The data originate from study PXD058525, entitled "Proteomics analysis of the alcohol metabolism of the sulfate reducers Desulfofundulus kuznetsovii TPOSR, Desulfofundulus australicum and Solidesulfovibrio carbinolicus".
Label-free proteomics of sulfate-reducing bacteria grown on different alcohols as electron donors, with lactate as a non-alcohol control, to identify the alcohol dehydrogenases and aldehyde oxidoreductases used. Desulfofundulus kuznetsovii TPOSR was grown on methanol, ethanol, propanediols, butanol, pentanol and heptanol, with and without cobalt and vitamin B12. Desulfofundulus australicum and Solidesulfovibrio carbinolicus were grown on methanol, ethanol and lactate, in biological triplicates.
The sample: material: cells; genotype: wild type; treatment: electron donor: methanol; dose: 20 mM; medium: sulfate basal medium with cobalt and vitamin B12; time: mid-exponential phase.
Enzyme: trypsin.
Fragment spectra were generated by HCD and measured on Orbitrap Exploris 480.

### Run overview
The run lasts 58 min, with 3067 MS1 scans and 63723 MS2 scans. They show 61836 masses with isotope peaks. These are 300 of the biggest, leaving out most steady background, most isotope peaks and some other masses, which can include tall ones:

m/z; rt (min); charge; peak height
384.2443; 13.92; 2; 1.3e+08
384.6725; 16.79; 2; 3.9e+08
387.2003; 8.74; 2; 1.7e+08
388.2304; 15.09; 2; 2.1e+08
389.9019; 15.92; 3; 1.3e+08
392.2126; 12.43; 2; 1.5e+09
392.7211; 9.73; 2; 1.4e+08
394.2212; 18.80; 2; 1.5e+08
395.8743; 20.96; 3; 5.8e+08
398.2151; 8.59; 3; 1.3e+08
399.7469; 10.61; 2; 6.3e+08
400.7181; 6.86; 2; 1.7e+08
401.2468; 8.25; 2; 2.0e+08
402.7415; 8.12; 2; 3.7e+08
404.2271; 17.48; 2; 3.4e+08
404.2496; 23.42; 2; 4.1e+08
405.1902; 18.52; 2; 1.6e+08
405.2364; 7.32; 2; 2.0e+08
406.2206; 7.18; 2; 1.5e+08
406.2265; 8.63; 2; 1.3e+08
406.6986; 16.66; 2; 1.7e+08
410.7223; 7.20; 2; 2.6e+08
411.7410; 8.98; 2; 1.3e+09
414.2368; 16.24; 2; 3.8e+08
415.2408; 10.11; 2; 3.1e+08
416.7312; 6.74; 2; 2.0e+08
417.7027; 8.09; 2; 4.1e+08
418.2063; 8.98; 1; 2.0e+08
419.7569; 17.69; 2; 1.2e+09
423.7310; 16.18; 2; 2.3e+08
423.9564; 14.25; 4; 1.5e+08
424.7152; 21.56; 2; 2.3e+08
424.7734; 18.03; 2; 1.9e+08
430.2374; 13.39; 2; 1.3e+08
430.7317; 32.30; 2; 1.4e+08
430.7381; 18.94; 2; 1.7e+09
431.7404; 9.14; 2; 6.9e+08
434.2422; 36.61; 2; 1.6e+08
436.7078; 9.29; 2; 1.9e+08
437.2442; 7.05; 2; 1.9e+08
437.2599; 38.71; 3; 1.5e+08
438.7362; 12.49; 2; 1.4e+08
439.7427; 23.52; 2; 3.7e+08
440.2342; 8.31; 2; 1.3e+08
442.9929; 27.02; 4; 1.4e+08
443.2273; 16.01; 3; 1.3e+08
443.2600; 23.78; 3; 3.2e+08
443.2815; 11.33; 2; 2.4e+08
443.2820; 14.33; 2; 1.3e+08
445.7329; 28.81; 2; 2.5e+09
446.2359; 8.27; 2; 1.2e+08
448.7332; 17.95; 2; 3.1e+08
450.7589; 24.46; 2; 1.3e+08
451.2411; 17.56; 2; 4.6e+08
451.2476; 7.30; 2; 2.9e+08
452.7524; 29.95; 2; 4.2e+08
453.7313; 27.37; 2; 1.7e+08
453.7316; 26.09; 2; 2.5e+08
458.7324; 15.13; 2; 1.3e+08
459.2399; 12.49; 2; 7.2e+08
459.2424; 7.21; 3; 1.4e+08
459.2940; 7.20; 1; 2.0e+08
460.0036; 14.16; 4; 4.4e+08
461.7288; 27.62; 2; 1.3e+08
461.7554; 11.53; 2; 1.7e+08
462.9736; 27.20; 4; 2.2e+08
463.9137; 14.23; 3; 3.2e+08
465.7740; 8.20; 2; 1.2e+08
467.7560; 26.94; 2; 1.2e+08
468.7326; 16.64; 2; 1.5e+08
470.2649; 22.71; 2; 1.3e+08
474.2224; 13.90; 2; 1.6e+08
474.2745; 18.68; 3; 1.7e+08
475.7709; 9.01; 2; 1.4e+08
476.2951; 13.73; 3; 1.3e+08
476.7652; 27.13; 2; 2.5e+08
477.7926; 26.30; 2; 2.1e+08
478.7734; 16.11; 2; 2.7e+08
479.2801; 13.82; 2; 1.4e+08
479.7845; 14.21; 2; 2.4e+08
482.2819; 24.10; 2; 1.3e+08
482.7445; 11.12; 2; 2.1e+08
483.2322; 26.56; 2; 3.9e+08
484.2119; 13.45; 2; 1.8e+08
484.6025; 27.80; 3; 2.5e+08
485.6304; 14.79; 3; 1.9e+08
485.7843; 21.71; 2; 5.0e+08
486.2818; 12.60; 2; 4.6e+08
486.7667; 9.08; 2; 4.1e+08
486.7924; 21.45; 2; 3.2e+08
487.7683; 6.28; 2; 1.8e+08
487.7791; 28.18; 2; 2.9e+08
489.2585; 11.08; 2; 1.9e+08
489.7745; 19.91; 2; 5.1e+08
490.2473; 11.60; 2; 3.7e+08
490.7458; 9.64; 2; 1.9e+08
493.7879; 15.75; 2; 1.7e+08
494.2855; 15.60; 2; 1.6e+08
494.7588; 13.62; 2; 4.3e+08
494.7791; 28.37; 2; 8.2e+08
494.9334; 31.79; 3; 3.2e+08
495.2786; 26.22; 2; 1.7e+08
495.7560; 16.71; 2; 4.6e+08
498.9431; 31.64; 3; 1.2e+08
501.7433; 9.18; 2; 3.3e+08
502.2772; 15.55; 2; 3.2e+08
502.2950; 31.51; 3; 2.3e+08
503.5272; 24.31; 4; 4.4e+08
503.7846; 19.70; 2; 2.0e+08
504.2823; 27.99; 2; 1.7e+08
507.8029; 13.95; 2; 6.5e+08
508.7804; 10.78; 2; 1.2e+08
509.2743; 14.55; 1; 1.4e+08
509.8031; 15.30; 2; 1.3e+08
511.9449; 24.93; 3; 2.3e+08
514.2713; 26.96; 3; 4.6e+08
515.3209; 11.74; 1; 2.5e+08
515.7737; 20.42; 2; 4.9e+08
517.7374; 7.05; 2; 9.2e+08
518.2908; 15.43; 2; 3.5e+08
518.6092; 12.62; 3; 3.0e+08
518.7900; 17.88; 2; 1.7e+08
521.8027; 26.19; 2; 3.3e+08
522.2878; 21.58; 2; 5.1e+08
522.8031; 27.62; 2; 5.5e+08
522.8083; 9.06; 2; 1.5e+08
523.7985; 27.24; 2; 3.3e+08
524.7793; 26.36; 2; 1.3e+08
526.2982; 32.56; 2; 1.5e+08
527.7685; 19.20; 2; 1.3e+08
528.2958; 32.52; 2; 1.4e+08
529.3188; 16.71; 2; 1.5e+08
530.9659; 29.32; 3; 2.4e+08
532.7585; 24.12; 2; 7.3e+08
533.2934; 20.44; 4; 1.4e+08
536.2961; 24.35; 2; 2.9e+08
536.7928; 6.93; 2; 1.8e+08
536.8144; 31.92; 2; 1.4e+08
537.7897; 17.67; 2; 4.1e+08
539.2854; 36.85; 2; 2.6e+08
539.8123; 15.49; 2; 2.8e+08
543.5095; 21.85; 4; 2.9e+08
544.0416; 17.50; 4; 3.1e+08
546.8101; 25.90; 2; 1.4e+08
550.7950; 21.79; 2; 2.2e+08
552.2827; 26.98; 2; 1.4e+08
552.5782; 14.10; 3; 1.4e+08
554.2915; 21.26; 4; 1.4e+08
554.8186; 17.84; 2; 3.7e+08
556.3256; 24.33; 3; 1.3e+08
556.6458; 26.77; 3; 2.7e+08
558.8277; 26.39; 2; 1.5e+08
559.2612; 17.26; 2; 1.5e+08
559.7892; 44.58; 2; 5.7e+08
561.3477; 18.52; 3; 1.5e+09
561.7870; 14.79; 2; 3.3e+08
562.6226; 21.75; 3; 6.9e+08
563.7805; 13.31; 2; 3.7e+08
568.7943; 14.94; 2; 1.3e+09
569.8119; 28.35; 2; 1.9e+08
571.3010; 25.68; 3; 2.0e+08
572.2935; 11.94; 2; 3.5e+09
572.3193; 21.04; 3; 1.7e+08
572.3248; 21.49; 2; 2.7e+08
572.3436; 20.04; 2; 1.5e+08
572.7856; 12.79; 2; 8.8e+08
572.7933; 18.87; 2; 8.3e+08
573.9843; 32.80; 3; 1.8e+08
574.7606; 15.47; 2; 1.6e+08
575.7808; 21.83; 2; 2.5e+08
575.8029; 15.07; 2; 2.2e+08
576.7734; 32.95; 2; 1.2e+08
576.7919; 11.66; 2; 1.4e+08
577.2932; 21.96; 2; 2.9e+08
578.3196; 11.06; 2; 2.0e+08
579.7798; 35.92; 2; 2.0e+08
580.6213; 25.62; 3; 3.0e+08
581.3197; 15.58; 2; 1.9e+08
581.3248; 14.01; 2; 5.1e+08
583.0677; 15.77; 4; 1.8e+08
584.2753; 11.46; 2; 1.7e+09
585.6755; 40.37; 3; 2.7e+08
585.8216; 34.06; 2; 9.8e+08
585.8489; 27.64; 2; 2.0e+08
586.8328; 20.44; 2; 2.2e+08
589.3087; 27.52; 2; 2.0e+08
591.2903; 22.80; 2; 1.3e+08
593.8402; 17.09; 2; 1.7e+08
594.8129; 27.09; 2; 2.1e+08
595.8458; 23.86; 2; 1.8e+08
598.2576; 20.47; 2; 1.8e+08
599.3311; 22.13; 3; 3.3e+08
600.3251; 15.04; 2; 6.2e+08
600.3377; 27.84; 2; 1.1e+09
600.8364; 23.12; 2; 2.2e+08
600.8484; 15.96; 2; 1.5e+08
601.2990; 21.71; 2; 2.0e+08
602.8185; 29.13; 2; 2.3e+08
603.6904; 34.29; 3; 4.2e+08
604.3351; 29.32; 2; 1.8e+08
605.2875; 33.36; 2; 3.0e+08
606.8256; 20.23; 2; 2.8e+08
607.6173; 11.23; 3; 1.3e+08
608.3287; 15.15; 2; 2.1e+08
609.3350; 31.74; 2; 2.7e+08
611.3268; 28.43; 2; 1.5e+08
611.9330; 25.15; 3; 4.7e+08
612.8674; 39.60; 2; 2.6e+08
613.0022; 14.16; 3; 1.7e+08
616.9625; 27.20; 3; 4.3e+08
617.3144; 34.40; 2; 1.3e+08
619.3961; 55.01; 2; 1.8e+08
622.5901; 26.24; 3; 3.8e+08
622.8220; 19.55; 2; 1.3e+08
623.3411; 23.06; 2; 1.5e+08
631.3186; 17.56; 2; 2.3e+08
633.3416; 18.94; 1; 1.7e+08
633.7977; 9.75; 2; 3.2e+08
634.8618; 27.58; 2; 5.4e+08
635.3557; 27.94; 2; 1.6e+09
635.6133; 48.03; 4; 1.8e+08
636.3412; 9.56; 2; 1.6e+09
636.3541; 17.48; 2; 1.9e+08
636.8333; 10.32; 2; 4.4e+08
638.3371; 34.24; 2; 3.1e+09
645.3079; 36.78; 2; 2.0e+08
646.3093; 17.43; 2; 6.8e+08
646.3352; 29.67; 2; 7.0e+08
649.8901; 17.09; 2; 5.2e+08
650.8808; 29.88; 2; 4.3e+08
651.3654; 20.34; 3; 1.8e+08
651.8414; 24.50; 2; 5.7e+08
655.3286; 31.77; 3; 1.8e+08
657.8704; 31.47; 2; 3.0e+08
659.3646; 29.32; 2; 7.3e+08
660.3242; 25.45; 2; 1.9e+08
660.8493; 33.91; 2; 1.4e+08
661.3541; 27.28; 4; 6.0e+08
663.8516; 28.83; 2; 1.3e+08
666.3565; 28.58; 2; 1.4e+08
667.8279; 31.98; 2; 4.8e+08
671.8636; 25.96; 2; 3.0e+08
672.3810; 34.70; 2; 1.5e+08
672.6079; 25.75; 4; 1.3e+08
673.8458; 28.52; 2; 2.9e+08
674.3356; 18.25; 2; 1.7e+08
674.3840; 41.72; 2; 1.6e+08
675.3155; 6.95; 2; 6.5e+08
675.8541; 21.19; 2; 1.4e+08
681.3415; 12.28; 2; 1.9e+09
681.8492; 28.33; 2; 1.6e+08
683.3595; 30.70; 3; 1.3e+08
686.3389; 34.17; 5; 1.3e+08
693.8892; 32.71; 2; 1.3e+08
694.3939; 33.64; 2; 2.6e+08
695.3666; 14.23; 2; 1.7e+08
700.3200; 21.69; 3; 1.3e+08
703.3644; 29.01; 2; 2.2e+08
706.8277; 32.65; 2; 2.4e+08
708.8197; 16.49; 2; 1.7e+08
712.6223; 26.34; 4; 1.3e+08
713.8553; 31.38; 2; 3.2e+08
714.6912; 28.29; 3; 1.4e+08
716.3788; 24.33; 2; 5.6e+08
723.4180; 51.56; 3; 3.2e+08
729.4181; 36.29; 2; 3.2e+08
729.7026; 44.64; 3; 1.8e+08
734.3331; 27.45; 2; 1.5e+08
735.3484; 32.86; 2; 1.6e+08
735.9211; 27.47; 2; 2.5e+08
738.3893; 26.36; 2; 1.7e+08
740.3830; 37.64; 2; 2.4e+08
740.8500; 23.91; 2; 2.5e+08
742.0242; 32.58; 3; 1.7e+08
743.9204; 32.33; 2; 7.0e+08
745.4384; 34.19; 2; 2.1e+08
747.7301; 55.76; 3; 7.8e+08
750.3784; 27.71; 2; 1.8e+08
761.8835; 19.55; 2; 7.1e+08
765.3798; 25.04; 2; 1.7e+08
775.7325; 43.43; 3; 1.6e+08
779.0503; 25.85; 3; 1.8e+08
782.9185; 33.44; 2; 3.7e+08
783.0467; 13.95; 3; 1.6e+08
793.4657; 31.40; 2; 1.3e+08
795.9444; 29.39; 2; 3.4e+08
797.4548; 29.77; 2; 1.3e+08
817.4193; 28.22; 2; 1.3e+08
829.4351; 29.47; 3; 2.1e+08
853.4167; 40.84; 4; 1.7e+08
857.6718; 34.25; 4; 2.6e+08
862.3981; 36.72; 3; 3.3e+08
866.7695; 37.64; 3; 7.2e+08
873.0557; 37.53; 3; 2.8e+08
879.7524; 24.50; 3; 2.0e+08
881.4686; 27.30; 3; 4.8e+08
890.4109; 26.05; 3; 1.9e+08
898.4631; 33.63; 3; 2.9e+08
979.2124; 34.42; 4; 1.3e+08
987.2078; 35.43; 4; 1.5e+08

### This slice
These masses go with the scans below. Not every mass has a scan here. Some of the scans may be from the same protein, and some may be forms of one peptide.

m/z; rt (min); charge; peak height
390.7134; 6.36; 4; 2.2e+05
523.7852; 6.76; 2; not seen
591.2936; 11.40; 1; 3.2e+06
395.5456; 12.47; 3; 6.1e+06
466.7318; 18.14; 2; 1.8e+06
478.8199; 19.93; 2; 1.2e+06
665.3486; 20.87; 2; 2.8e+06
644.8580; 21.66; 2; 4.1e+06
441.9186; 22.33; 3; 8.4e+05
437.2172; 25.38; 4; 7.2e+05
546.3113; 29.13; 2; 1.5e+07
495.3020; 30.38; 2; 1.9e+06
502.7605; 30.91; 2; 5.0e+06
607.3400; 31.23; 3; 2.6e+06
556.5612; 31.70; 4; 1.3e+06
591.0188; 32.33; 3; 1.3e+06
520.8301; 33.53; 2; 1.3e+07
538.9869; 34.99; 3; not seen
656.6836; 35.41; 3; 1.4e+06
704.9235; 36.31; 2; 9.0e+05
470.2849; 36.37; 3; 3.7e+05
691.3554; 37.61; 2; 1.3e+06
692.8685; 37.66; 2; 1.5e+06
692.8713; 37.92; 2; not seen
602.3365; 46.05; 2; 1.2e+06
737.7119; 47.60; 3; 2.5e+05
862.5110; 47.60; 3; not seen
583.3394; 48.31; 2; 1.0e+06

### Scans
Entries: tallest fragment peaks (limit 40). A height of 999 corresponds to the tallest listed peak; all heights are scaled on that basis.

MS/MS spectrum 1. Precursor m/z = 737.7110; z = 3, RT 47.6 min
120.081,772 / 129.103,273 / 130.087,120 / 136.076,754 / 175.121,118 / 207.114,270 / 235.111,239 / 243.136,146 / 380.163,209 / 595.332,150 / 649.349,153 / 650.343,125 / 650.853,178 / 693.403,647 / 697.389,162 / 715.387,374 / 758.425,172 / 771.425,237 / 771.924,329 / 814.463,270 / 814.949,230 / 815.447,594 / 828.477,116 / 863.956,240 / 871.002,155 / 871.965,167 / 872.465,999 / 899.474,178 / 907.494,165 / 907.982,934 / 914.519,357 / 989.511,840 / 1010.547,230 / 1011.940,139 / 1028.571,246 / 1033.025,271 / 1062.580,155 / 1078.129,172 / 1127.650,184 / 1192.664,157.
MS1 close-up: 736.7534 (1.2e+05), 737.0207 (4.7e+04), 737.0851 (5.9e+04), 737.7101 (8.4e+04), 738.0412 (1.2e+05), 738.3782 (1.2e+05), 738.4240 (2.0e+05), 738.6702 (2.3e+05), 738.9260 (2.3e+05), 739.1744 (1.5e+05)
Identified fragments: 175.121 [y1 +R] | 771.425 [y13++] | 814.949 [y14++ +S] | 871.965 [y15++ +N] | 235.111 [b2 +FS] | 380.163 [b3-H2O] | 207.114 [a2] | 120.081 [imm(F)] | 136.076 [imm(Y)] | 771.924 [y13++ iso1]
Leading candidate: FSYANSLENIEEGLARLER (fairly high)
Protein: Aminotransferase (C3Y92_19395, A0A4P6HPQ9, Solidesulfovibrio carbinolicus)

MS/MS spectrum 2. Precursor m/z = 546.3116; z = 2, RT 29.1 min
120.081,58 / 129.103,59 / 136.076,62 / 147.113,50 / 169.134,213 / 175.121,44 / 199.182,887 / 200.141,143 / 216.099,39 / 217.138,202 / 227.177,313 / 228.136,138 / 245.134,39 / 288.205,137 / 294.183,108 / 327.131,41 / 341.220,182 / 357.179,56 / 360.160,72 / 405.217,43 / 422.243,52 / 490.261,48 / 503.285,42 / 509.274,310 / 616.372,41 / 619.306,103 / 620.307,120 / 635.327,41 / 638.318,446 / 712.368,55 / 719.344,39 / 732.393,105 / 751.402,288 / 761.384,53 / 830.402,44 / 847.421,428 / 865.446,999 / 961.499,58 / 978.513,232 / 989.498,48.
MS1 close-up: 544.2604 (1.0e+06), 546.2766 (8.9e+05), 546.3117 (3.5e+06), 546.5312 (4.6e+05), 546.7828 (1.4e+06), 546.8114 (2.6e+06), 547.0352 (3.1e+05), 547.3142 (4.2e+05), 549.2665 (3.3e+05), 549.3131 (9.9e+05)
Identified fragments: 147.113 [y1 +K] | 294.183 [y2 +F] | 422.243 [y3 +Q] | 509.274 [y4 +S] | 638.318 [y5 +E] | 751.402 [y6 +I] | 865.446 [y7 +N] | 227.177 [b2 +LL] | 341.220 [b3 +N] | 129.103 [y1-H2O] | 405.217 [y3-NH3] | 620.307 [y5-H2O] | 961.499 [y8-NH3] | 199.182 [a2] | 200.141 [internal-LN-CO] | 216.099 [internal-SQ] | 228.136 [internal-LN] | 357.179 [internal-NIE] | 120.081 [imm(F)]
Leading candidate: LLNIESQFK (high)
Protein: Acetylglutamate kinase (argB, A0A4P6HKF0, Solidesulfovibrio carbinolicus)
Apparently also in the isolation window: LMDLESDLR, 2+, precursor 546.28. Ions: 175.121 [y1] | 245.134 [b2] | 288.205 [y2] | 360.160 [b3] | 490.261 [y4] | 619.306 [y5] | 732.393 [y6] | 847.421 [y7]

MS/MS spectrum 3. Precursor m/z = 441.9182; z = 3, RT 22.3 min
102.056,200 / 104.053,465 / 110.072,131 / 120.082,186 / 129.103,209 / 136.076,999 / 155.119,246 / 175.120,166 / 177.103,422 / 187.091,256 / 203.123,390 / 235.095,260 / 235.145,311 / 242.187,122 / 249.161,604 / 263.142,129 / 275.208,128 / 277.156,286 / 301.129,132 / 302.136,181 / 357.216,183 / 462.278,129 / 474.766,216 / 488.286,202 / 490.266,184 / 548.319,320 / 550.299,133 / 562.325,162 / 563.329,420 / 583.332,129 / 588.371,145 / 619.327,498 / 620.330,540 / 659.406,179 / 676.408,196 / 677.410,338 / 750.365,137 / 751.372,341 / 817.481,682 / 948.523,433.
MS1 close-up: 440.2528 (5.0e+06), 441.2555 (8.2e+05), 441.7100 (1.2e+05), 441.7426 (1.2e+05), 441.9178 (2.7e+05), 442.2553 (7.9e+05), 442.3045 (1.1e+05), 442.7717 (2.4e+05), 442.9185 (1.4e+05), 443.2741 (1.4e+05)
Identified fragments: 275.208 [y2 +KK] | 588.371 [y5 +EAL] | 659.406 [y6 +A] | 817.481 [y8 +GT] | 948.523 [y9 +M] | 474.766 [y9++] | 277.156 [b2 +LY] | 129.103 [y1-H2O] | 249.161 [a2] | 302.136 [internal-TAE] | 102.056 [imm(E)] | 104.053 [imm(M)] | 136.076 [imm(Y)]
Leading candidate: LYVMGTAEALKK (high)
Protein: Potassium transporter KefB (C3Y92_12850, A0A4P6HMW6, Solidesulfovibrio carbinolicus)

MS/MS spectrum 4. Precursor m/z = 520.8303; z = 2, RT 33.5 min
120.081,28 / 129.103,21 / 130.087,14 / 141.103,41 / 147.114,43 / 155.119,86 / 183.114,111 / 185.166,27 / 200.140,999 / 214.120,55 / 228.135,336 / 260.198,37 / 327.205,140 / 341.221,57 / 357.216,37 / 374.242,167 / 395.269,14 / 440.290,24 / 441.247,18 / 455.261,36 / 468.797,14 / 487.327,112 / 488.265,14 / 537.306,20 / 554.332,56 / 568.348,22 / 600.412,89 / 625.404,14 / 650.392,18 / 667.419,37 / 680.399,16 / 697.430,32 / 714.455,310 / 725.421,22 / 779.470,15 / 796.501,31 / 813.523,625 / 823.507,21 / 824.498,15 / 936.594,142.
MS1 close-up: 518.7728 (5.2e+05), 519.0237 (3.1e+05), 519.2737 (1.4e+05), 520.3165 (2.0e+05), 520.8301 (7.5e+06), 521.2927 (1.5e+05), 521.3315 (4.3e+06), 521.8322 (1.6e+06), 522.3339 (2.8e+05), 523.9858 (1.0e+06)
Identified fragments: 147.114 [y1 +K] | 260.198 [y2 +L] | 374.242 [y3 +N] | 487.327 [y4 +I] | 600.412 [y5 +L] | 714.455 [y6 +N] | 813.523 [y7 +V] | 228.135 [b2 +NI] | 327.205 [b3 +V] | 441.247 [b4 +N] | 554.332 [b5 +L] | 667.419 [b6 +I] | 129.103 [y1-H2O] | 130.087 [y1-NH3] | 357.216 [y3-NH3] | 697.430 [y6-NH3] | 796.501 [y7-NH3] | 537.306 [b5-NH3] | 650.392 [b6-NH3] | 200.140 [a2] | 214.120 [internal-VN] | 341.221 [internal-NLI] | 440.290 [internal-IVNL] | 455.261 [internal-NLIN]
Leading candidate: NIVNLINLK (high)
Protein: Acetylglutamate kinase (argB, A0A4P6HKF0, Solidesulfovibrio carbinolicus)

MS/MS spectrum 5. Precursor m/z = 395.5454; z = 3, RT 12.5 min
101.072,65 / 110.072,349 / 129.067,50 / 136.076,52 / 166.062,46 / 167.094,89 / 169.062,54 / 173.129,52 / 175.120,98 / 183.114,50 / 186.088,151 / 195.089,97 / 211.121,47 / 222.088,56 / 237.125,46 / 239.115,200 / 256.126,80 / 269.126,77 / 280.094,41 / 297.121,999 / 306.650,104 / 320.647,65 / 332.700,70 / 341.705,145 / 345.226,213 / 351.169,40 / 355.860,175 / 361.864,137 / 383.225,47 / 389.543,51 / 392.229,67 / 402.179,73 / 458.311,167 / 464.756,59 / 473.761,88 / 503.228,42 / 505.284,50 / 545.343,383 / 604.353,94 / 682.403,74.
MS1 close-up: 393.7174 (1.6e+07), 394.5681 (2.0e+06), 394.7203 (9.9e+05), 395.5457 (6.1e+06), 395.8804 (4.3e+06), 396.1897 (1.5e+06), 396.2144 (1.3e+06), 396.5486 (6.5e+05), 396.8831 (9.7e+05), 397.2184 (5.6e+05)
Identified fragments: 175.120 [y1 +R] | 345.226 [y3 +GI] | 458.311 [y4 +L] | 545.343 [y5 +S] | 682.403 [y6 +H] | 341.705 [y6++] | 392.229 [y7++ +T] | 473.761 [y8++ +Y] | 361.864 [y9+++ +H] | 239.115 [b2 +TH] | 402.179 [b3 +Y] | 503.228 [b4 +T] | 320.647 [b5++ +H] | 332.700 [y6-H2O++] | 383.225 [y7-H2O++] | 464.756 [y8-H2O++] | 211.121 [a2] | 389.543 [precursor-H2O+++] | 110.072 [imm(H)] | 136.076 [imm(Y)]
Leading candidate: THYTHSLGIR (high)
Protein: Aminotransferase (C3Y92_19395, A0A4P6HPQ9, Solidesulfovibrio carbinolicus)

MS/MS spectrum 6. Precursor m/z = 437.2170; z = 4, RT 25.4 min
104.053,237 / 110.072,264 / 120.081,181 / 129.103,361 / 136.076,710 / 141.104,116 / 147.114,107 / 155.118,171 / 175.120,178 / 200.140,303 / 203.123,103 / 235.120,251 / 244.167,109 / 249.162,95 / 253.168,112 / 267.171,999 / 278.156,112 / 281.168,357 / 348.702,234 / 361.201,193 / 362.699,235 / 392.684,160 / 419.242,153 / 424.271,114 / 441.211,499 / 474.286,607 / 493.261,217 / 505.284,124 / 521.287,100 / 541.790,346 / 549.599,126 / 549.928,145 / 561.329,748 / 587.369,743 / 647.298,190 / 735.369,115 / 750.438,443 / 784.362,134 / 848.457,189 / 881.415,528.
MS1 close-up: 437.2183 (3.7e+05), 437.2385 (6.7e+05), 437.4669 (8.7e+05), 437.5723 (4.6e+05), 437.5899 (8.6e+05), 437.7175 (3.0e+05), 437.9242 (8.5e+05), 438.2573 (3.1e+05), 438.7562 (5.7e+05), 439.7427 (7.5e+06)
Identified fragments: 175.120 [y1 +R] | 647.298 [y5] | 784.362 [y6 +H] | 392.684 [y6++] | 881.415 [y7 +P] | 441.211 [y7++] | 549.599 [y13+++] | 203.123 [a2] | 104.053 [imm(M)] | 110.072 [imm(H)] | 120.081 [imm(F)] | 549.928 [y13+++ iso1]
Leading candidate: VMDKFMIPHDDIER (fairly high)
Protein: Potassium transporter KefB (C3Y92_12850, A0A4P6HMW6, Solidesulfovibrio carbinolicus)
Apparently also in the isolation window: LRPGHYLLWR, 3+, precursor 437.59. Ions: 361.201 [y2] | 424.271 [b4] | 474.286 [y3] | 561.329 [b5] | 587.369 [y4] | 750.438 [y5]

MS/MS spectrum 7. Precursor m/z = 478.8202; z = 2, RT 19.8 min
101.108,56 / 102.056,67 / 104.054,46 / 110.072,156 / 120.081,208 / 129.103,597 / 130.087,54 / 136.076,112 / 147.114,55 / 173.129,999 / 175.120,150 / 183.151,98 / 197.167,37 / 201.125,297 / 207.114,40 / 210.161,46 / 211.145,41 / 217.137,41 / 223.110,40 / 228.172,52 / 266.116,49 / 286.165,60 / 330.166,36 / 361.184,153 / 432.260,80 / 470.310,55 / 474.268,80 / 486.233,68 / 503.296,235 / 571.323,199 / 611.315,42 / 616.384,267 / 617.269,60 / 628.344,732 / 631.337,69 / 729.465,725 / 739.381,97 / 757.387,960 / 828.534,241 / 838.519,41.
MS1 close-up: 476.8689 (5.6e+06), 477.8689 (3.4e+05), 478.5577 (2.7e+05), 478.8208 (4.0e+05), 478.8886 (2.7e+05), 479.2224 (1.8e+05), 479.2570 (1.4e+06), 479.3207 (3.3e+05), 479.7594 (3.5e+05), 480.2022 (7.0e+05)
Identified fragments: 175.120 [y1 +R] | 432.260 [y4 +GLS] | 503.296 [y5 +A] | 616.384 [y6 +L] | 729.465 [y7 +L] | 828.534 [y8 +V] | 228.172 [b2 +KV] | 210.161 [b2-H2O] | 211.145 [b2-NH3] | 101.108 [a1] | 470.310 [precursor-NH3++]
Leading candidate: KVLLAGLSR (high)
Protein: Aminotransferase (C3Y92_19395, A0A4P6HPQ9, Solidesulfovibrio carbinolicus)
Apparently also in the isolation window: SLEGPLGER, 2+, precursor 479.26. Ions: 201.125 [b2] | 330.166 [b3] | 361.184 [y3] | 474.268 [y4] | 571.323 [y5] | 628.344 [y6] | 757.387 [y7]

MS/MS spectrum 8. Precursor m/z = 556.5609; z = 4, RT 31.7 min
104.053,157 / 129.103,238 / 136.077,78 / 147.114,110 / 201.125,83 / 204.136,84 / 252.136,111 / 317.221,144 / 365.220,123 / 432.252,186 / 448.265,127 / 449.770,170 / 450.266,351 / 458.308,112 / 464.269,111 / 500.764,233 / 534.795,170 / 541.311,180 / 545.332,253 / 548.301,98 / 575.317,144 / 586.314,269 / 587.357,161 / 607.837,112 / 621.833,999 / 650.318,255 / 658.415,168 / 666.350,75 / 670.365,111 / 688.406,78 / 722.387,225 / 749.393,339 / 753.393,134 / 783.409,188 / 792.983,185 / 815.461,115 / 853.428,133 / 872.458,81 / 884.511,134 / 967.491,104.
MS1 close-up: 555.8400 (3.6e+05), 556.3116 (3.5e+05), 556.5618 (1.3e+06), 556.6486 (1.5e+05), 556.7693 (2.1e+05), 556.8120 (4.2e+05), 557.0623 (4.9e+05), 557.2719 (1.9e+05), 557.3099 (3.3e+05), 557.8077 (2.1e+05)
Identified fragments: 147.114 [y1 +K] | 204.136 [y2 +G] | 317.221 [y3 +L] | 432.252 [y4 +D] | 545.332 [y5 +I] | 658.415 [y6 +I] | 884.511 [y8 +PE] | 586.314 [b10++] | 621.833 [b11++ +A] | 670.365 [b12++ +P] | 783.409 [b14++ +PE] | 129.103 [y1-H2O] | 575.317 [y11-H2O++] | 104.053 [imm(M)]
Leading candidate: KLEMVLERGDAPPEIIDLGK (fairly high)
Protein: Acetylglutamate kinase (argB, A0A4P6HKF0, Solidesulfovibrio carbinolicus)
Apparently also in the isolation window: RSPLSPDVDLEVLAR, 3+, precursor 556.31. Ions: 458.308 [y4] | 541.311 [b5] | 587.357 [y5] | 753.393 [b7] | 967.491 [b9]

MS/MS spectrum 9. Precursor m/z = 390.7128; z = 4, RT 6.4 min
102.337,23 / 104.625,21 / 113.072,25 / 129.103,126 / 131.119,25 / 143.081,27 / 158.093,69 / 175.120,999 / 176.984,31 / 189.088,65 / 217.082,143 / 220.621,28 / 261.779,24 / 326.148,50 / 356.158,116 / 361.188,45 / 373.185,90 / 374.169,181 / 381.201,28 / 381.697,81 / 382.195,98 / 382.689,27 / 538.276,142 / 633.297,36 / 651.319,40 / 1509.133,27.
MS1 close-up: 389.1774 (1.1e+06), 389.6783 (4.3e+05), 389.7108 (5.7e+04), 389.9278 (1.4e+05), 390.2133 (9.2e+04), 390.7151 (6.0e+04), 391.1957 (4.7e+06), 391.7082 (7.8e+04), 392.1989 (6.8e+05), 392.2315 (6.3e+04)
Identified fragments: no assignments
Leading candidate: no confident match

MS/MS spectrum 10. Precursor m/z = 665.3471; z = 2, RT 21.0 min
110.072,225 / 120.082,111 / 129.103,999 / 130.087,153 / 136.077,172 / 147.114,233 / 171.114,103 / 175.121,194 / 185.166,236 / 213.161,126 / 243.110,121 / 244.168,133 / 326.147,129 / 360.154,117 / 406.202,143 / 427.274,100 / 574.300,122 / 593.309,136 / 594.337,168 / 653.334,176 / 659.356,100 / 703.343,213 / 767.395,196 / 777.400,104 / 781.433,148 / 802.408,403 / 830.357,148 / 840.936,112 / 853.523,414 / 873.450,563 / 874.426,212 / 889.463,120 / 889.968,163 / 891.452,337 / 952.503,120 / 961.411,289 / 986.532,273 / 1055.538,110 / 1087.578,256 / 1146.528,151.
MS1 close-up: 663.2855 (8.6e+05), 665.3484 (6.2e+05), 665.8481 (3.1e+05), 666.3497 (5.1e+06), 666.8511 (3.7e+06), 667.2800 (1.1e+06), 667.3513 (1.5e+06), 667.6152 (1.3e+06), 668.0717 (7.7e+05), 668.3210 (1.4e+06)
Identified fragments: 175.121 [y1 +R] | 574.300 [y5] | 703.343 [y6 +E] | 802.408 [y7 +V] | 873.450 [y8 +A] | 986.532 [y9 +L] | 1087.578 [y10 +T] | 243.110 [b3 +NGA] | 326.147 [b4-H2O]
Leading candidate: NGATLAVEDVNAR (high)
Protein: Amino acid ABC transporter substrate-binding protein (C3Y92_00470, A0A4P6HFC0, Solidesulfovibrio carbinolicus)

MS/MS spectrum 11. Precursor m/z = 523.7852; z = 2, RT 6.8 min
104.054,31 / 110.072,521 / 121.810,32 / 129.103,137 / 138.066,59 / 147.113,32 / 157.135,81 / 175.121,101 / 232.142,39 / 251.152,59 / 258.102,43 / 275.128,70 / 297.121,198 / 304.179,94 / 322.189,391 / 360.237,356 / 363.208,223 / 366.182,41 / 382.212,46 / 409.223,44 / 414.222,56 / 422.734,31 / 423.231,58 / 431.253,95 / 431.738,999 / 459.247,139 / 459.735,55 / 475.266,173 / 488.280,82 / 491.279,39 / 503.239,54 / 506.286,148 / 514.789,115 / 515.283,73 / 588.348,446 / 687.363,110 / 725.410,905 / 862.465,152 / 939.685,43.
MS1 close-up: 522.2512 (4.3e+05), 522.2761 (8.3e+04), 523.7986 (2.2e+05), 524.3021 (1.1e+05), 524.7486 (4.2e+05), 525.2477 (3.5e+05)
Identified fragments: no assignments
Leading candidate: no reliable match
A peptide near this m/z would explain some peaks: ALHHLDKGR, 2+, precursor 523.80. Ions: 175.121 [y1] | 232.142 [y2] | 322.189 [b3] | 360.237 [y3] | 459.247 [b4] | 475.266 [y4] | 588.348 [y5] | 725.410 [y6] | 862.465 [y7]

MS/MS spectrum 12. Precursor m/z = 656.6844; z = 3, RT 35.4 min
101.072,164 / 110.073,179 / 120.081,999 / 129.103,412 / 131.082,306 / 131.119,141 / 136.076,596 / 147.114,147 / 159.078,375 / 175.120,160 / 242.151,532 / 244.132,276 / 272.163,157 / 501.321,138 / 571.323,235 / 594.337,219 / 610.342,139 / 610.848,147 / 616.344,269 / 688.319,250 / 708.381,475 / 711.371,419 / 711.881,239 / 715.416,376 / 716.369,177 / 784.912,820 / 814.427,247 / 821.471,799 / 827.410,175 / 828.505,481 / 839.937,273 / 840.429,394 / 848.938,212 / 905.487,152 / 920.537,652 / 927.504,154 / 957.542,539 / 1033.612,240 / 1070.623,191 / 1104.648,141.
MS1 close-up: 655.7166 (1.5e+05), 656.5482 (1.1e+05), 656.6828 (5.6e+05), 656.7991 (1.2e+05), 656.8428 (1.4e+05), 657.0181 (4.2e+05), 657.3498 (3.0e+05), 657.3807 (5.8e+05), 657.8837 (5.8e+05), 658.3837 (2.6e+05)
Identified fragments: 175.120 [y1 +R] | 594.337 [y5] | 708.381 [y6 +N] | 821.471 [y7 +L] | 920.537 [y8 +V] | 1033.612 [y9 +L] | 1104.648 [y10 +A] | 610.342 [y11++ +D] | 711.371 [y13++ +SD] | 784.912 [y14++ +F] | 848.938 [y15++ +Q] | 905.487 [y16++ +L] | 159.078 [b2 +SA] | 272.163 [b3 +L] | 839.937 [y15-H2O++] | 840.429 [y15-NH3++] | 131.082 [a2] | 242.151 [internal-LQ] | 101.072 [imm(Q)] | 120.081 [imm(F)] | 610.848 [y11++ iso1]
Leading candidate: SALQFSDDALVLNGFSKR (high)
Protein: Aminotransferase (C3Y92_19395, A0A4P6HPQ9, Solidesulfovibrio carbinolicus)
Apparently also in the isolation window: SGVLELVDAGVVR, 2+, precursor 657.38. Ions: 244.132 [b3] | 616.344 [y6] | 715.416 [y7] | 957.542 [y9] | 1070.623 [y10]

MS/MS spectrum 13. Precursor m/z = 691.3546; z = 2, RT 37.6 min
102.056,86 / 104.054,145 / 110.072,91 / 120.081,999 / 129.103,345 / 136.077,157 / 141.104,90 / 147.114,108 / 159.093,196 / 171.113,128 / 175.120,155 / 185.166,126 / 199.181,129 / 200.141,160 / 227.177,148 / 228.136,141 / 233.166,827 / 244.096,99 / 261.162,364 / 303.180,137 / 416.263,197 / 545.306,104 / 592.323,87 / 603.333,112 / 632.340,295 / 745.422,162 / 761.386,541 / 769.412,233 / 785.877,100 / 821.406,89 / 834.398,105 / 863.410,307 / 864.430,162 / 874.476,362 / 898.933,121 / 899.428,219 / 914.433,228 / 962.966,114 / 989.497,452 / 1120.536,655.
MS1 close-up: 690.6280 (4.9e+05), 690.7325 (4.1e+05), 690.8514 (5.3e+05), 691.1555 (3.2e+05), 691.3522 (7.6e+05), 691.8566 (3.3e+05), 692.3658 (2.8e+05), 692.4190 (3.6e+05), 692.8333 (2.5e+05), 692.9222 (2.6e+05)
Identified fragments: 175.120 [y1 +R] | 303.180 [y3 +AG] | 416.263 [y4 +I] | 632.340 [y6 +TD] | 761.386 [y7 +E] | 874.476 [y8 +L] | 989.497 [y9 +D] | 1120.536 [y10 +M] | 261.162 [b2 +FL] | 233.166 [a2] | 102.056 [imm(E)] | 104.054 [imm(M)] | 120.081 [imm(F)]
Leading candidate: FLMDLETDIAGR isolated at M+1 (high)
Protein: Hypoxanthine phosphoribosyltransferase (hpt, A0A4P6HKS9, Solidesulfovibrio carbinolicus)

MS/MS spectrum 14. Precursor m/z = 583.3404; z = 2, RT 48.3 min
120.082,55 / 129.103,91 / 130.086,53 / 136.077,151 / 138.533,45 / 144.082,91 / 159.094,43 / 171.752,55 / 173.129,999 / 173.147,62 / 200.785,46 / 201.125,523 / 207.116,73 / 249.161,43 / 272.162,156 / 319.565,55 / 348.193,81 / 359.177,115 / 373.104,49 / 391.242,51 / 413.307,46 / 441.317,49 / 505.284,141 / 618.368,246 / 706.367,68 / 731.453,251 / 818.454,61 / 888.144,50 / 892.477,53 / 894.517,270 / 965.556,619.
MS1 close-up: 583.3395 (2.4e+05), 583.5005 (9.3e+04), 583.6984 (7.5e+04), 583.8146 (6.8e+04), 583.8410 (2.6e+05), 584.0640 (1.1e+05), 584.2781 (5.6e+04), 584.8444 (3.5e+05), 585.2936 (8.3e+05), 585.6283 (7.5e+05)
Identified fragments: 391.242 [y3 +MLK] | 505.284 [y4 +N] | 618.368 [y5 +L] | 731.453 [y6 +L] | 894.517 [y7 +Y] | 965.556 [y8 +A] | 201.125 [b2 +SL] | 272.162 [b3 +A] | 129.103 [y1-H2O] | 130.086 [y1-NH3] | 173.129 [a2] | 348.193 [internal-LAY] | 359.177 [internal-LNM] | 136.077 [imm(Y)]
Leading candidate: SLAYLLNMLK (high)
Protein: Hypoxanthine phosphoribosyltransferase (hpt, A0A4P6HKS9, Solidesulfovibrio carbinolicus)

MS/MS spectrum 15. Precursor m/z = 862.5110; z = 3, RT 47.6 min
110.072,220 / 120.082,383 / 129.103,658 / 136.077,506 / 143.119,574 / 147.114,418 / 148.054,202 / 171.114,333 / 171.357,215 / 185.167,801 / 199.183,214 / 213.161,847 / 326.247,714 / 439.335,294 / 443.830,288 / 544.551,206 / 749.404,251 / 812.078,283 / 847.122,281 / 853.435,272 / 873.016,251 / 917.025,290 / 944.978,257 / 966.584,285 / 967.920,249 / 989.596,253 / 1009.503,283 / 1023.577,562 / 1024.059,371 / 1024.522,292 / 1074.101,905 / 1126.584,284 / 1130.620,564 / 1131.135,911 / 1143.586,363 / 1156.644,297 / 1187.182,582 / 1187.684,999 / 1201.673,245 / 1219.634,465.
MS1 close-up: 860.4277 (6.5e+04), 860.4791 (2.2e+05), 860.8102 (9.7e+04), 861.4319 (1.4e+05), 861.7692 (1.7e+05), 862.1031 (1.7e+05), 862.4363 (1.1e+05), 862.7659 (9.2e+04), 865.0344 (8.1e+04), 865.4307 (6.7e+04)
Identified fragments: 147.114 [y1 +K] | 989.596 [y9] | 873.016 [y16++] | 1023.577 [y19++ +DVS] | 1074.101 [y20++ +T] | 1187.182 [y22++ +LL] | 213.161 [b2 +LV] | 326.247 [b3 +L] | 439.335 [b4 +L] | 129.103 [y1-H2O] | 185.167 [a2] | 1187.684 [y22++ iso1]
Leading candidate: LVLLTDVSGVLDKDKTLISSLDIK (fairly high)
Protein: Acetylglutamate kinase (argB, A0A4P6HKF0, Solidesulfovibrio carbinolicus)

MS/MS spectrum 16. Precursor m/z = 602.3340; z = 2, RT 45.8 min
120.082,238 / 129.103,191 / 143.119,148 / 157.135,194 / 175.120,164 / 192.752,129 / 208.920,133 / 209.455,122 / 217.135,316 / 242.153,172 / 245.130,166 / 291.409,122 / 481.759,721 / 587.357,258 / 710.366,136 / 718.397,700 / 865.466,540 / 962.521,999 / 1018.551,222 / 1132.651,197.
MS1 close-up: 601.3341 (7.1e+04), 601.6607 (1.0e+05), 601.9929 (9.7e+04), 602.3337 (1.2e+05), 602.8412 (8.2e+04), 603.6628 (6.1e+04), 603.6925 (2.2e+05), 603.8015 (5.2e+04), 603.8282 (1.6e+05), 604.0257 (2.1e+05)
Identified fragments: 175.120 [y1 +R] | 587.357 [y5] | 718.397 [y6 +M] | 865.466 [y7 +F] | 962.521 [y8 +P] | 481.759 [y8++] | 242.153 [b3 +GAL] | 217.135 [internal-PF-CO] | 245.130 [internal-PF] | 120.082 [imm(F)]
Leading candidate: GALPFMADLLR (high)
Protein: Hypoxanthine phosphoribosyltransferase (hpt, A0A4P6HKS9, Solidesulfovibrio carbinolicus)

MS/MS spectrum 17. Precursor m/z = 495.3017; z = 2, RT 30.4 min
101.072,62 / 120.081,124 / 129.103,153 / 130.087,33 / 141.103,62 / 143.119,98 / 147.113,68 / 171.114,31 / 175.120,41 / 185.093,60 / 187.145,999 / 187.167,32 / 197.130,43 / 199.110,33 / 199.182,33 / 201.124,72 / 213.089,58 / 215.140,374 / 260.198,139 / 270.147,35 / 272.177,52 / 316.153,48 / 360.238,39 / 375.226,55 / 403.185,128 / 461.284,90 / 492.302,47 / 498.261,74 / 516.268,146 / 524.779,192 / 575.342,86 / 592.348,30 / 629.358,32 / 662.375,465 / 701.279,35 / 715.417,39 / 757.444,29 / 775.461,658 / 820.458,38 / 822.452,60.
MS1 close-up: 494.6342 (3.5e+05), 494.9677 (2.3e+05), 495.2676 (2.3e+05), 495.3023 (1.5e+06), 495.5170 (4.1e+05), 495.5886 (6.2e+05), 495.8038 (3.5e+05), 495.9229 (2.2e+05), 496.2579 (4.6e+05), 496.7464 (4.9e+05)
Identified fragments: 147.113 [y1 +K] | 260.198 [y2 +I] | 375.226 [y3 +D] | 575.342 [y5 +SL] | 662.375 [y6 +S] | 775.461 [y7 +I] | 215.140 [b2 +TL] | 129.103 [y1-H2O] | 130.087 [y1-NH3] | 757.444 [y7-H2O] | 197.130 [b2-H2O] | 187.145 [a2] | 201.124 [internal-IS] | 316.153 [internal-SLD] | 403.185 [internal-SSLD]
Leading candidate: TLISSLDIK (high)
Protein: Acetylglutamate kinase (argB, A0A4P6HKF0, Solidesulfovibrio carbinolicus)

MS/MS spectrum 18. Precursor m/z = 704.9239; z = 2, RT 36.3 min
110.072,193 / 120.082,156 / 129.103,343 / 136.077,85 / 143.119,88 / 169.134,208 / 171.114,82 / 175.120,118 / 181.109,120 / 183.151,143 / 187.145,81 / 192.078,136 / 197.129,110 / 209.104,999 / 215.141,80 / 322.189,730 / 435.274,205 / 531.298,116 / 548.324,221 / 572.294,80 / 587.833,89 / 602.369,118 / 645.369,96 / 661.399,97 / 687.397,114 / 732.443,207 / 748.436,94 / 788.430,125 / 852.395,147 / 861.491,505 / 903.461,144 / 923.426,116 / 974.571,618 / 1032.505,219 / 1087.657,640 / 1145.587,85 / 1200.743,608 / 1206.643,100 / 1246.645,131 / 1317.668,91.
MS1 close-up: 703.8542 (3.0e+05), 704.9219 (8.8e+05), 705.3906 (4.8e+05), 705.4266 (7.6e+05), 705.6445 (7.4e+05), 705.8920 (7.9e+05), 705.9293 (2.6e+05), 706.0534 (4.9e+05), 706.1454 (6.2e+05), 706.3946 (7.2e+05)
Identified fragments: 175.120 [y1 +R] | 548.324 [y4 +PYI] | 732.443 [y6 +AL] | 861.491 [y7 +E] | 974.571 [y8 +L] | 1087.657 [y9 +L] | 1200.743 [y10 +L] | 209.104 [b2 +AH] | 322.189 [b3 +L] | 435.274 [b4 +L] | 748.436 [b7 +LEA] | 531.298 [y4-NH3] | 181.109 [a2] | 110.072 [imm(H)] | 136.077 [imm(Y)]
Leading candidate: AHLLLEALPYIR (high)
Protein: Acetylglutamate kinase (argB, A0A4P6HKF0, Solidesulfovibrio carbinolicus)
Apparently also in the isolation window: VPPIPGRELAGVTTLATLEDADGLREK, 4+, precursor 705.39. Ions: 197.129 [b2] | 602.369 [y5] | 788.430 [y7] | 903.461 [y8] | 1032.505 [y9] | 1145.587 [y10] | 1317.668 [y12]

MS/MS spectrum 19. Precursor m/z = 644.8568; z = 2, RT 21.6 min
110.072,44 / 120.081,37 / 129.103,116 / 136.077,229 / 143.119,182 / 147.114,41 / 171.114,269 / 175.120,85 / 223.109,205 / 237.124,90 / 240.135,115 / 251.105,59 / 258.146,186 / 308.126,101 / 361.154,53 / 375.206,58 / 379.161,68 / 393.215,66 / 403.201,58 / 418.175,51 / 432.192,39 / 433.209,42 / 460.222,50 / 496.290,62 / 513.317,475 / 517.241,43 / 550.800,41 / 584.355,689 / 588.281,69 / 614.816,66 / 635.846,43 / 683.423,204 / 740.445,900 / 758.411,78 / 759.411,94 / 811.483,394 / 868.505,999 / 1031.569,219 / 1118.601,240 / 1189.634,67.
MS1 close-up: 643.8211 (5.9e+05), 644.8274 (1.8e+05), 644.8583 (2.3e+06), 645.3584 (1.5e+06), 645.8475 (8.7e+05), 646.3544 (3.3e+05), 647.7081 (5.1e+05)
Identified fragments: 175.120 [y1 +R] | 513.317 [y5] | 584.355 [y6 +A] | 683.423 [y7 +V] | 740.445 [y8 +G] | 811.483 [y9 +A] | 868.505 [y10 +G] | 1031.569 [y11 +Y] | 1118.601 [y12 +S] | 1189.634 [y13 +A] | 171.114 [b2 +VA] | 258.146 [b3 +S] | 496.290 [y5-NH3] | 550.800 [y12-H2O++] | 240.135 [b3-H2O] | 403.201 [b4-H2O] | 460.222 [b5-H2O] | 588.281 [b7-H2O] | 143.119 [a2] | 635.846 [precursor-H2O++] | 223.109 [internal-SY-CO] | 251.105 [internal-SY] | 308.126 [internal-SYG] | 379.161 [internal-ASYG] | 136.077 [imm(Y)]
Leading candidate: VASYGAGVAPGALR (high)
Protein: Hypoxanthine phosphoribosyltransferase (hpt, A0A4P6HKS9, Solidesulfovibrio carbinolicus)

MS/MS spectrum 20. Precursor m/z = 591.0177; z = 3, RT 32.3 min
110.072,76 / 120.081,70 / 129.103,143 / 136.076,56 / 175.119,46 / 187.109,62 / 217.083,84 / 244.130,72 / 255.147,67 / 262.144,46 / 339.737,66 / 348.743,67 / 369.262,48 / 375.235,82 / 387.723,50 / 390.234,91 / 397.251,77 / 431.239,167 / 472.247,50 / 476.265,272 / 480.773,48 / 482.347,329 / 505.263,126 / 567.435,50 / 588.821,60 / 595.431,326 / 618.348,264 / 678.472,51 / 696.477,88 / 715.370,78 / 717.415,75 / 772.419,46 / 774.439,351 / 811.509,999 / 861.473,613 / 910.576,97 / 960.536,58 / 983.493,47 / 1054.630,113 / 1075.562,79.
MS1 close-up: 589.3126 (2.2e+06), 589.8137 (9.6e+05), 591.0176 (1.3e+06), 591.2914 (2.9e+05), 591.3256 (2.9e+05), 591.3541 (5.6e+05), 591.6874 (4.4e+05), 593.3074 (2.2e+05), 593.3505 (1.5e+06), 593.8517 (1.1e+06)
Identified fragments: 262.144 [y2 +DK] | 390.234 [y3 +K] | 505.263 [y4 +D] | 618.348 [y5 +L] | 717.415 [y6 +V] | 774.439 [y7 +G] | 387.723 [y7++] | 861.473 [y8 +S] | 431.239 [y8++] | 960.536 [y9 +V] | 480.773 [y9++] | 1075.562 [y10 +D] | 369.262 [b3 +RLV] | 482.347 [b4 +L] | 595.431 [b5 +L] | 696.477 [b6 +T] | 348.743 [b6++] | 811.509 [b7 +D] | 910.576 [b8 +V] | 1054.630 [b10 +SG] | 129.103 [y1-H2O] | 244.130 [y2-H2O] | 187.109 [y3-NH3++] | 678.472 [b6-H2O] | 339.737 [b6-H2O++] | 397.251 [b7-H2O++] | 567.435 [a5] | 217.083 [internal-TD]
Leading candidate: RLVLLTDVSGVLDKDK (high)
Protein: Acetylglutamate kinase (argB, A0A4P6HKF0, Solidesulfovibrio carbinolicus)

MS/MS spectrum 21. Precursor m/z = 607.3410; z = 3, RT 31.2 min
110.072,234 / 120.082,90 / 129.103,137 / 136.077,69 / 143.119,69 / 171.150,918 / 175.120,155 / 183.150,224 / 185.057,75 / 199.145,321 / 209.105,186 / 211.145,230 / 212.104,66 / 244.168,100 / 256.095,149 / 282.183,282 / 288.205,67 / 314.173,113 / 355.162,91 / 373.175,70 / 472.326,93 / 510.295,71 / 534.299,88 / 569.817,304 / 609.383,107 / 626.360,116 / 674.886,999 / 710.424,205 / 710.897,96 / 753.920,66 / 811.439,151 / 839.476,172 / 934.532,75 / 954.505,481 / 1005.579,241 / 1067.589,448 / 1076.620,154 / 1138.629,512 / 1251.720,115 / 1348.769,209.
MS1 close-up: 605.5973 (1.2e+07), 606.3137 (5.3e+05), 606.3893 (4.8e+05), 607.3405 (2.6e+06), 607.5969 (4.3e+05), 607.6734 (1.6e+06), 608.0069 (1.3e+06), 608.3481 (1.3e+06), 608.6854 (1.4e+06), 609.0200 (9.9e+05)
Identified fragments: 175.120 [y1 +R] | 288.205 [y2 +L] | 472.326 [y4 +AL] | 609.383 [y5 +H] | 839.476 [y7 +ET] | 954.505 [y8 +D] | 1067.589 [y9 +L] | 534.299 [y9++] | 1138.629 [y10 +A] | 569.817 [y10++] | 1251.720 [y11 +L] | 626.360 [y11++] | 1348.769 [y12 +P] | 674.886 [y12++] | 753.920 [y14++ +SA] | 811.439 [y15++ +D] | 199.145 [b2 +VV] | 314.173 [b3 +D] | 171.150 [a2] | 183.150 [internal-PL-CO] | 209.105 [internal-HA] | 211.145 [internal-PL] | 282.183 [internal-APL] | 373.175 [internal-VDSA] | 510.295 [internal-PLALD] | 110.072 [imm(H)]
Leading candidate: VVDSAPLALDETHALLR (high)
Protein: Precorrin-4 C(11)-methyltransferase (cobM, A0A4P6HNX0, Solidesulfovibrio carbinolicus)

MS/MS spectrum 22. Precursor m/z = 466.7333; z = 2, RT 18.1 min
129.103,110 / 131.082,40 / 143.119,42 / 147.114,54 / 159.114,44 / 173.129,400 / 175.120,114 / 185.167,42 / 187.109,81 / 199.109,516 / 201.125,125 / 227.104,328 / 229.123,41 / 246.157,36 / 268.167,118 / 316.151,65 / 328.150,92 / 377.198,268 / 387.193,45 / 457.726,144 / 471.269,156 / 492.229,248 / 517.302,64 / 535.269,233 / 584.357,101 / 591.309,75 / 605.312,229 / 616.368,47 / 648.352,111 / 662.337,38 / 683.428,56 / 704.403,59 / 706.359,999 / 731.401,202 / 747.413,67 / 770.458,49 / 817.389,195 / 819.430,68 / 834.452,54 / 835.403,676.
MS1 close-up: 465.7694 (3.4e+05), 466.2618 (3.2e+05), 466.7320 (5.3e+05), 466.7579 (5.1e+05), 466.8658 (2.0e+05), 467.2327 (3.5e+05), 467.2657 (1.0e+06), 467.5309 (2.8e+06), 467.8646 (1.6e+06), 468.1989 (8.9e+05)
Identified fragments: no assignments
Leading candidate: unknown

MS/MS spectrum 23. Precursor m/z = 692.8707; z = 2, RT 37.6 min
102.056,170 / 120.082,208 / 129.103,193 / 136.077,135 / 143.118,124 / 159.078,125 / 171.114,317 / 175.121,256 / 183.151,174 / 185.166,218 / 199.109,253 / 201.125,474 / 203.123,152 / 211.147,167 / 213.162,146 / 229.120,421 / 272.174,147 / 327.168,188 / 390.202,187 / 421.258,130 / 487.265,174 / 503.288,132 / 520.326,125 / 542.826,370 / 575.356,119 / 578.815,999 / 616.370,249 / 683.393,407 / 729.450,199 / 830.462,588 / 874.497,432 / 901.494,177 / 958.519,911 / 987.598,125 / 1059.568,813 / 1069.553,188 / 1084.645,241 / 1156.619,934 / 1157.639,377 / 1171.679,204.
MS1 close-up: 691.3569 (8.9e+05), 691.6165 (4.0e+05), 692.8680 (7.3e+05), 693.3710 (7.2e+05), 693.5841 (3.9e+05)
Identified fragments: 175.121 [y1 +R] | 421.258 [y3 +FV] | 520.326 [y4 +V] | 683.393 [y5 +Y] | 830.462 [y6 +F] | 901.494 [y7 +A] | 958.519 [y8 +G] | 1059.568 [y9 +T] | 1156.619 [y10 +P] | 578.815 [y10++] | 229.120 [b2 +VE] | 201.125 [a2] | 159.078 [internal-TG] | 171.114 [internal-PT-CO] | 199.109 [internal-PT] | 327.168 [internal-PTGA] | 102.056 [imm(E)] | 120.082 [imm(F)] | 136.077 [imm(Y)]
Leading candidate: VEPTGAFYVFVR (high)
Protein: Aminotransferase (C3Y92_19395, A0A4P6HPQ9, Solidesulfovibrio carbinolicus)

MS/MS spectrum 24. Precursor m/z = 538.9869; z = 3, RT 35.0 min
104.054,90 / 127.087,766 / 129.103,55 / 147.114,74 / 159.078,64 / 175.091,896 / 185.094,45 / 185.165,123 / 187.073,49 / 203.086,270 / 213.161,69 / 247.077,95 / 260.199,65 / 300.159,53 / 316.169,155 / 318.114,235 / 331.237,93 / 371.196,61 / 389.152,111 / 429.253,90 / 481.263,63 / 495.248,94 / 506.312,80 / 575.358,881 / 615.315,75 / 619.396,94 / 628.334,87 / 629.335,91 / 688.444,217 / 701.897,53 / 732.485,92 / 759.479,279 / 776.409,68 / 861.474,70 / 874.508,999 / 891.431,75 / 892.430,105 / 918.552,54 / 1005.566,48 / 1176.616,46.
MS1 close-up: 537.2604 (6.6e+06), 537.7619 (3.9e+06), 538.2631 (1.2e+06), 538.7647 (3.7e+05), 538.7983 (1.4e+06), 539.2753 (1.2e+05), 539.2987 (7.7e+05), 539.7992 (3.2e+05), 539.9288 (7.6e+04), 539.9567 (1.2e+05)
Against scan 15, this peptide measures about 970.57 Da lighter. The peaks in common include scan 15's b2 and y1. Shifted by that mass, divided by the ion's charge: scan 15's y22++ to 701.897 (y13++ here).
Identified fragments: 147.114 [y1 +K] | 861.474 [y8] | 1176.616 [y11 +TDV] | 701.897 [y13++ +LL] | 213.161 [b2 +LV] | 129.103 [y1-H2O] | 185.165 [a2]
Leading candidate: LVLLTDVSGVLDKDK (medium)
Protein: Acetylglutamate kinase (argB, A0A4P6HKF0, Solidesulfovibrio carbinolicus), if the peptide is right
Apparently also in the isolation window: AMDALPFALK, 2+, precursor 538.80. Ions: 203.086 [b2] | 260.199 [y2] | 318.114 [b3] | 331.237 [y3] | 389.152 [b4] | 575.358 [y5] | 688.444 [y6] | 759.479 [y7] | 874.508 [y8]

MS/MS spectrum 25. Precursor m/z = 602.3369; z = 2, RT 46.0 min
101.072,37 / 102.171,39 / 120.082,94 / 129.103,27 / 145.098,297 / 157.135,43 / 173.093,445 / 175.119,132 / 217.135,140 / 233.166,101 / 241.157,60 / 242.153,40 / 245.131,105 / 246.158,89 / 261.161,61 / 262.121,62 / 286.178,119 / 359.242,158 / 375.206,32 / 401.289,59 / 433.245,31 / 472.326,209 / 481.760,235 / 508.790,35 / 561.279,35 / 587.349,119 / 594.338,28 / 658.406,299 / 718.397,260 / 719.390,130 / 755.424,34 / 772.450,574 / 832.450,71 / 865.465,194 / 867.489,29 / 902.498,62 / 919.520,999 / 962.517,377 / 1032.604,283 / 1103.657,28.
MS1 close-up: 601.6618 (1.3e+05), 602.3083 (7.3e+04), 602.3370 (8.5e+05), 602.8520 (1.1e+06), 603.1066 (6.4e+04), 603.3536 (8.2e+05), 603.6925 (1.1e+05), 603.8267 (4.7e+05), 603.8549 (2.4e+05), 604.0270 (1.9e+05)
Same precursor as scan 16 and at about the same time. Recurring here: scan 16's b3, y1, y5, y6, y7, y8 and y8++.
Identified fragments: 175.119 [y1 +R] | 401.289 [y3 +LL] | 587.349 [y5 +AD] | 718.397 [y6 +M] | 865.465 [y7 +F] | 962.517 [y8 +P] | 481.760 [y8++] | 242.153 [b3 +GAL] | 101.072 [a2] | 120.082 [imm(F)]
Leading candidate: GALPFMADLLR (high)
Protein: Hypoxanthine phosphoribosyltransferase (hpt, A0A4P6HKS9, Solidesulfovibrio carbinolicus)

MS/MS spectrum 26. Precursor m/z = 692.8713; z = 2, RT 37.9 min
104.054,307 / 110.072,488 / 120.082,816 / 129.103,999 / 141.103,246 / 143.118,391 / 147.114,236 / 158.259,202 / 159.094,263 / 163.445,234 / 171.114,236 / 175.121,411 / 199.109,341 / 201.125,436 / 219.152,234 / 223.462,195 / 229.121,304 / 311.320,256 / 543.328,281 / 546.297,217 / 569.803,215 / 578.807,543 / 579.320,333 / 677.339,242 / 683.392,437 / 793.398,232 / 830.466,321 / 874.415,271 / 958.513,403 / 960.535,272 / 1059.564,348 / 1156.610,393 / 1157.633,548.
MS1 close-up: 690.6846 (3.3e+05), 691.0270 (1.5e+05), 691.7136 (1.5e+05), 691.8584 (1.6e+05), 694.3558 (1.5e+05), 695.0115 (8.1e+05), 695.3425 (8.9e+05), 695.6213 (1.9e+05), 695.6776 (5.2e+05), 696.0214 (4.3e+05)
Same precursor as scan 23 and at about the same time. Shared peaks include that scan's b2, y1, y5, y6, y8, y9, y10 and y10++.
Identified fragments: 175.121 [y1 +R] | 683.392 [y5] | 830.466 [y6 +F] | 958.513 [y8 +GA] | 1059.564 [y9 +T] | 1156.610 [y10 +P] | 578.807 [y10++] | 229.121 [b2 +VE] | 569.803 [y10-H2O++] | 201.125 [a2] | 120.082 [imm(F)]
Leading candidate: VEPTGAFYVFVR (high)
Protein: Aminotransferase (C3Y92_19395, A0A4P6HPQ9, Solidesulfovibrio carbinolicus)

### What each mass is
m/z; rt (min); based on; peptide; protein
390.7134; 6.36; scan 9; no label; -
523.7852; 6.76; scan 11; no label; -
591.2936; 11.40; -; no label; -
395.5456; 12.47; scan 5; THYTHSLGIR; Aminotransferase (A0A4P6HPQ9)
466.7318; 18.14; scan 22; no label; -
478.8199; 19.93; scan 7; KVLLAGLSR; Aminotransferase (A0A4P6HPQ9)
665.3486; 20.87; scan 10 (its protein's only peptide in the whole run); NGATLAVEDVNAR; Amino acid ABC transporter substrate-binding protein (A0A4P6HFC0) (rests on one peptide)
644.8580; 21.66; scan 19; VASYGAGVAPGALR; hpt
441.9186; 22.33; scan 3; LYVMGTAEALKK; Potassium transporter KefB (A0A4P6HMW6)
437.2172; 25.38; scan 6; VMDKFMIPHDDIER; Potassium transporter KefB (A0A4P6HMW6)
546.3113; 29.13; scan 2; LLNIESQFK; argB
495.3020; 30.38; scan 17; TLISSLDIK; argB
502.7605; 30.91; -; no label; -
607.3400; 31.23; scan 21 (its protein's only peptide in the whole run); VVDSAPLALDETHALLR; cobM (rests on one peptide)
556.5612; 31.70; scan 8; KLEMVLERGDAPPEIIDLGK; argB
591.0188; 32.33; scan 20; RLVLLTDVSGVLDKDK; argB
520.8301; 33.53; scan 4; NIVNLINLK; argB
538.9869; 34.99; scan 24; LVLLTDVSGVLDKDK (uncertain); argB, if the peptide is right
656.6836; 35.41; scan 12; SALQFSDDALVLNGFSKR; Aminotransferase (A0A4P6HPQ9)
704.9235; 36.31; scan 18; AHLLLEALPYIR; argB
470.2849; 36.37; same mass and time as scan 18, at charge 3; AHLLLEALPYIR; argB
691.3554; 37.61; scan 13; FLMDLETDIAGR isolated at M+1; hpt
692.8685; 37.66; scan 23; VEPTGAFYVFVR; Aminotransferase (A0A4P6HPQ9)
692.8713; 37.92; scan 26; VEPTGAFYVFVR; Aminotransferase (A0A4P6HPQ9)
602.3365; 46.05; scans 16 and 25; GALPFMADLLR; hpt
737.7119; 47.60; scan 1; FSYANSLENIEEGLARLER; Aminotransferase (A0A4P6HPQ9)
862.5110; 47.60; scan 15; LVLLTDVSGVLDKDKTLISSLDIK; argB
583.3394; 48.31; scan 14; SLAYLLNMLK; hpt

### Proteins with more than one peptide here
- Scans 1, 5, 7, 12, 23 and 26: 5 peptides of Aminotransferase (C3Y92_19395, A0A4P6HPQ9, Solidesulfovibrio carbinolicus). These scans cover residues 59-68, 210-227, 291-299, 306-317 and 356-374 of its 381 residues.
- Scans 2, 4, 8, 15, 17, 18 and 20: 7 peptides of Acetylglutamate kinase (argB, A0A4P6HKF0, Solidesulfovibrio carbinolicus). These scans cover residues 8-19, 74-82, 107-115, 134-153 and 208-232 of its 297 residues. Scan 24 may belong here too.
- Scans 3 and 6: 2 peptides of Potassium transporter KefB (C3Y92_12850, A0A4P6HMW6, Solidesulfovibrio carbinolicus). These scans cover residues 534-547 and 636-647 of its 655 residues.
- Scans 13, 14, 16, 19 and 25: 4 peptides of Hypoxanthine phosphoribosyltransferase (hpt, A0A4P6HKS9, Solidesulfovibrio carbinolicus). These scans cover residues 42-52, 65-90 and 104-113 of its 173 residues.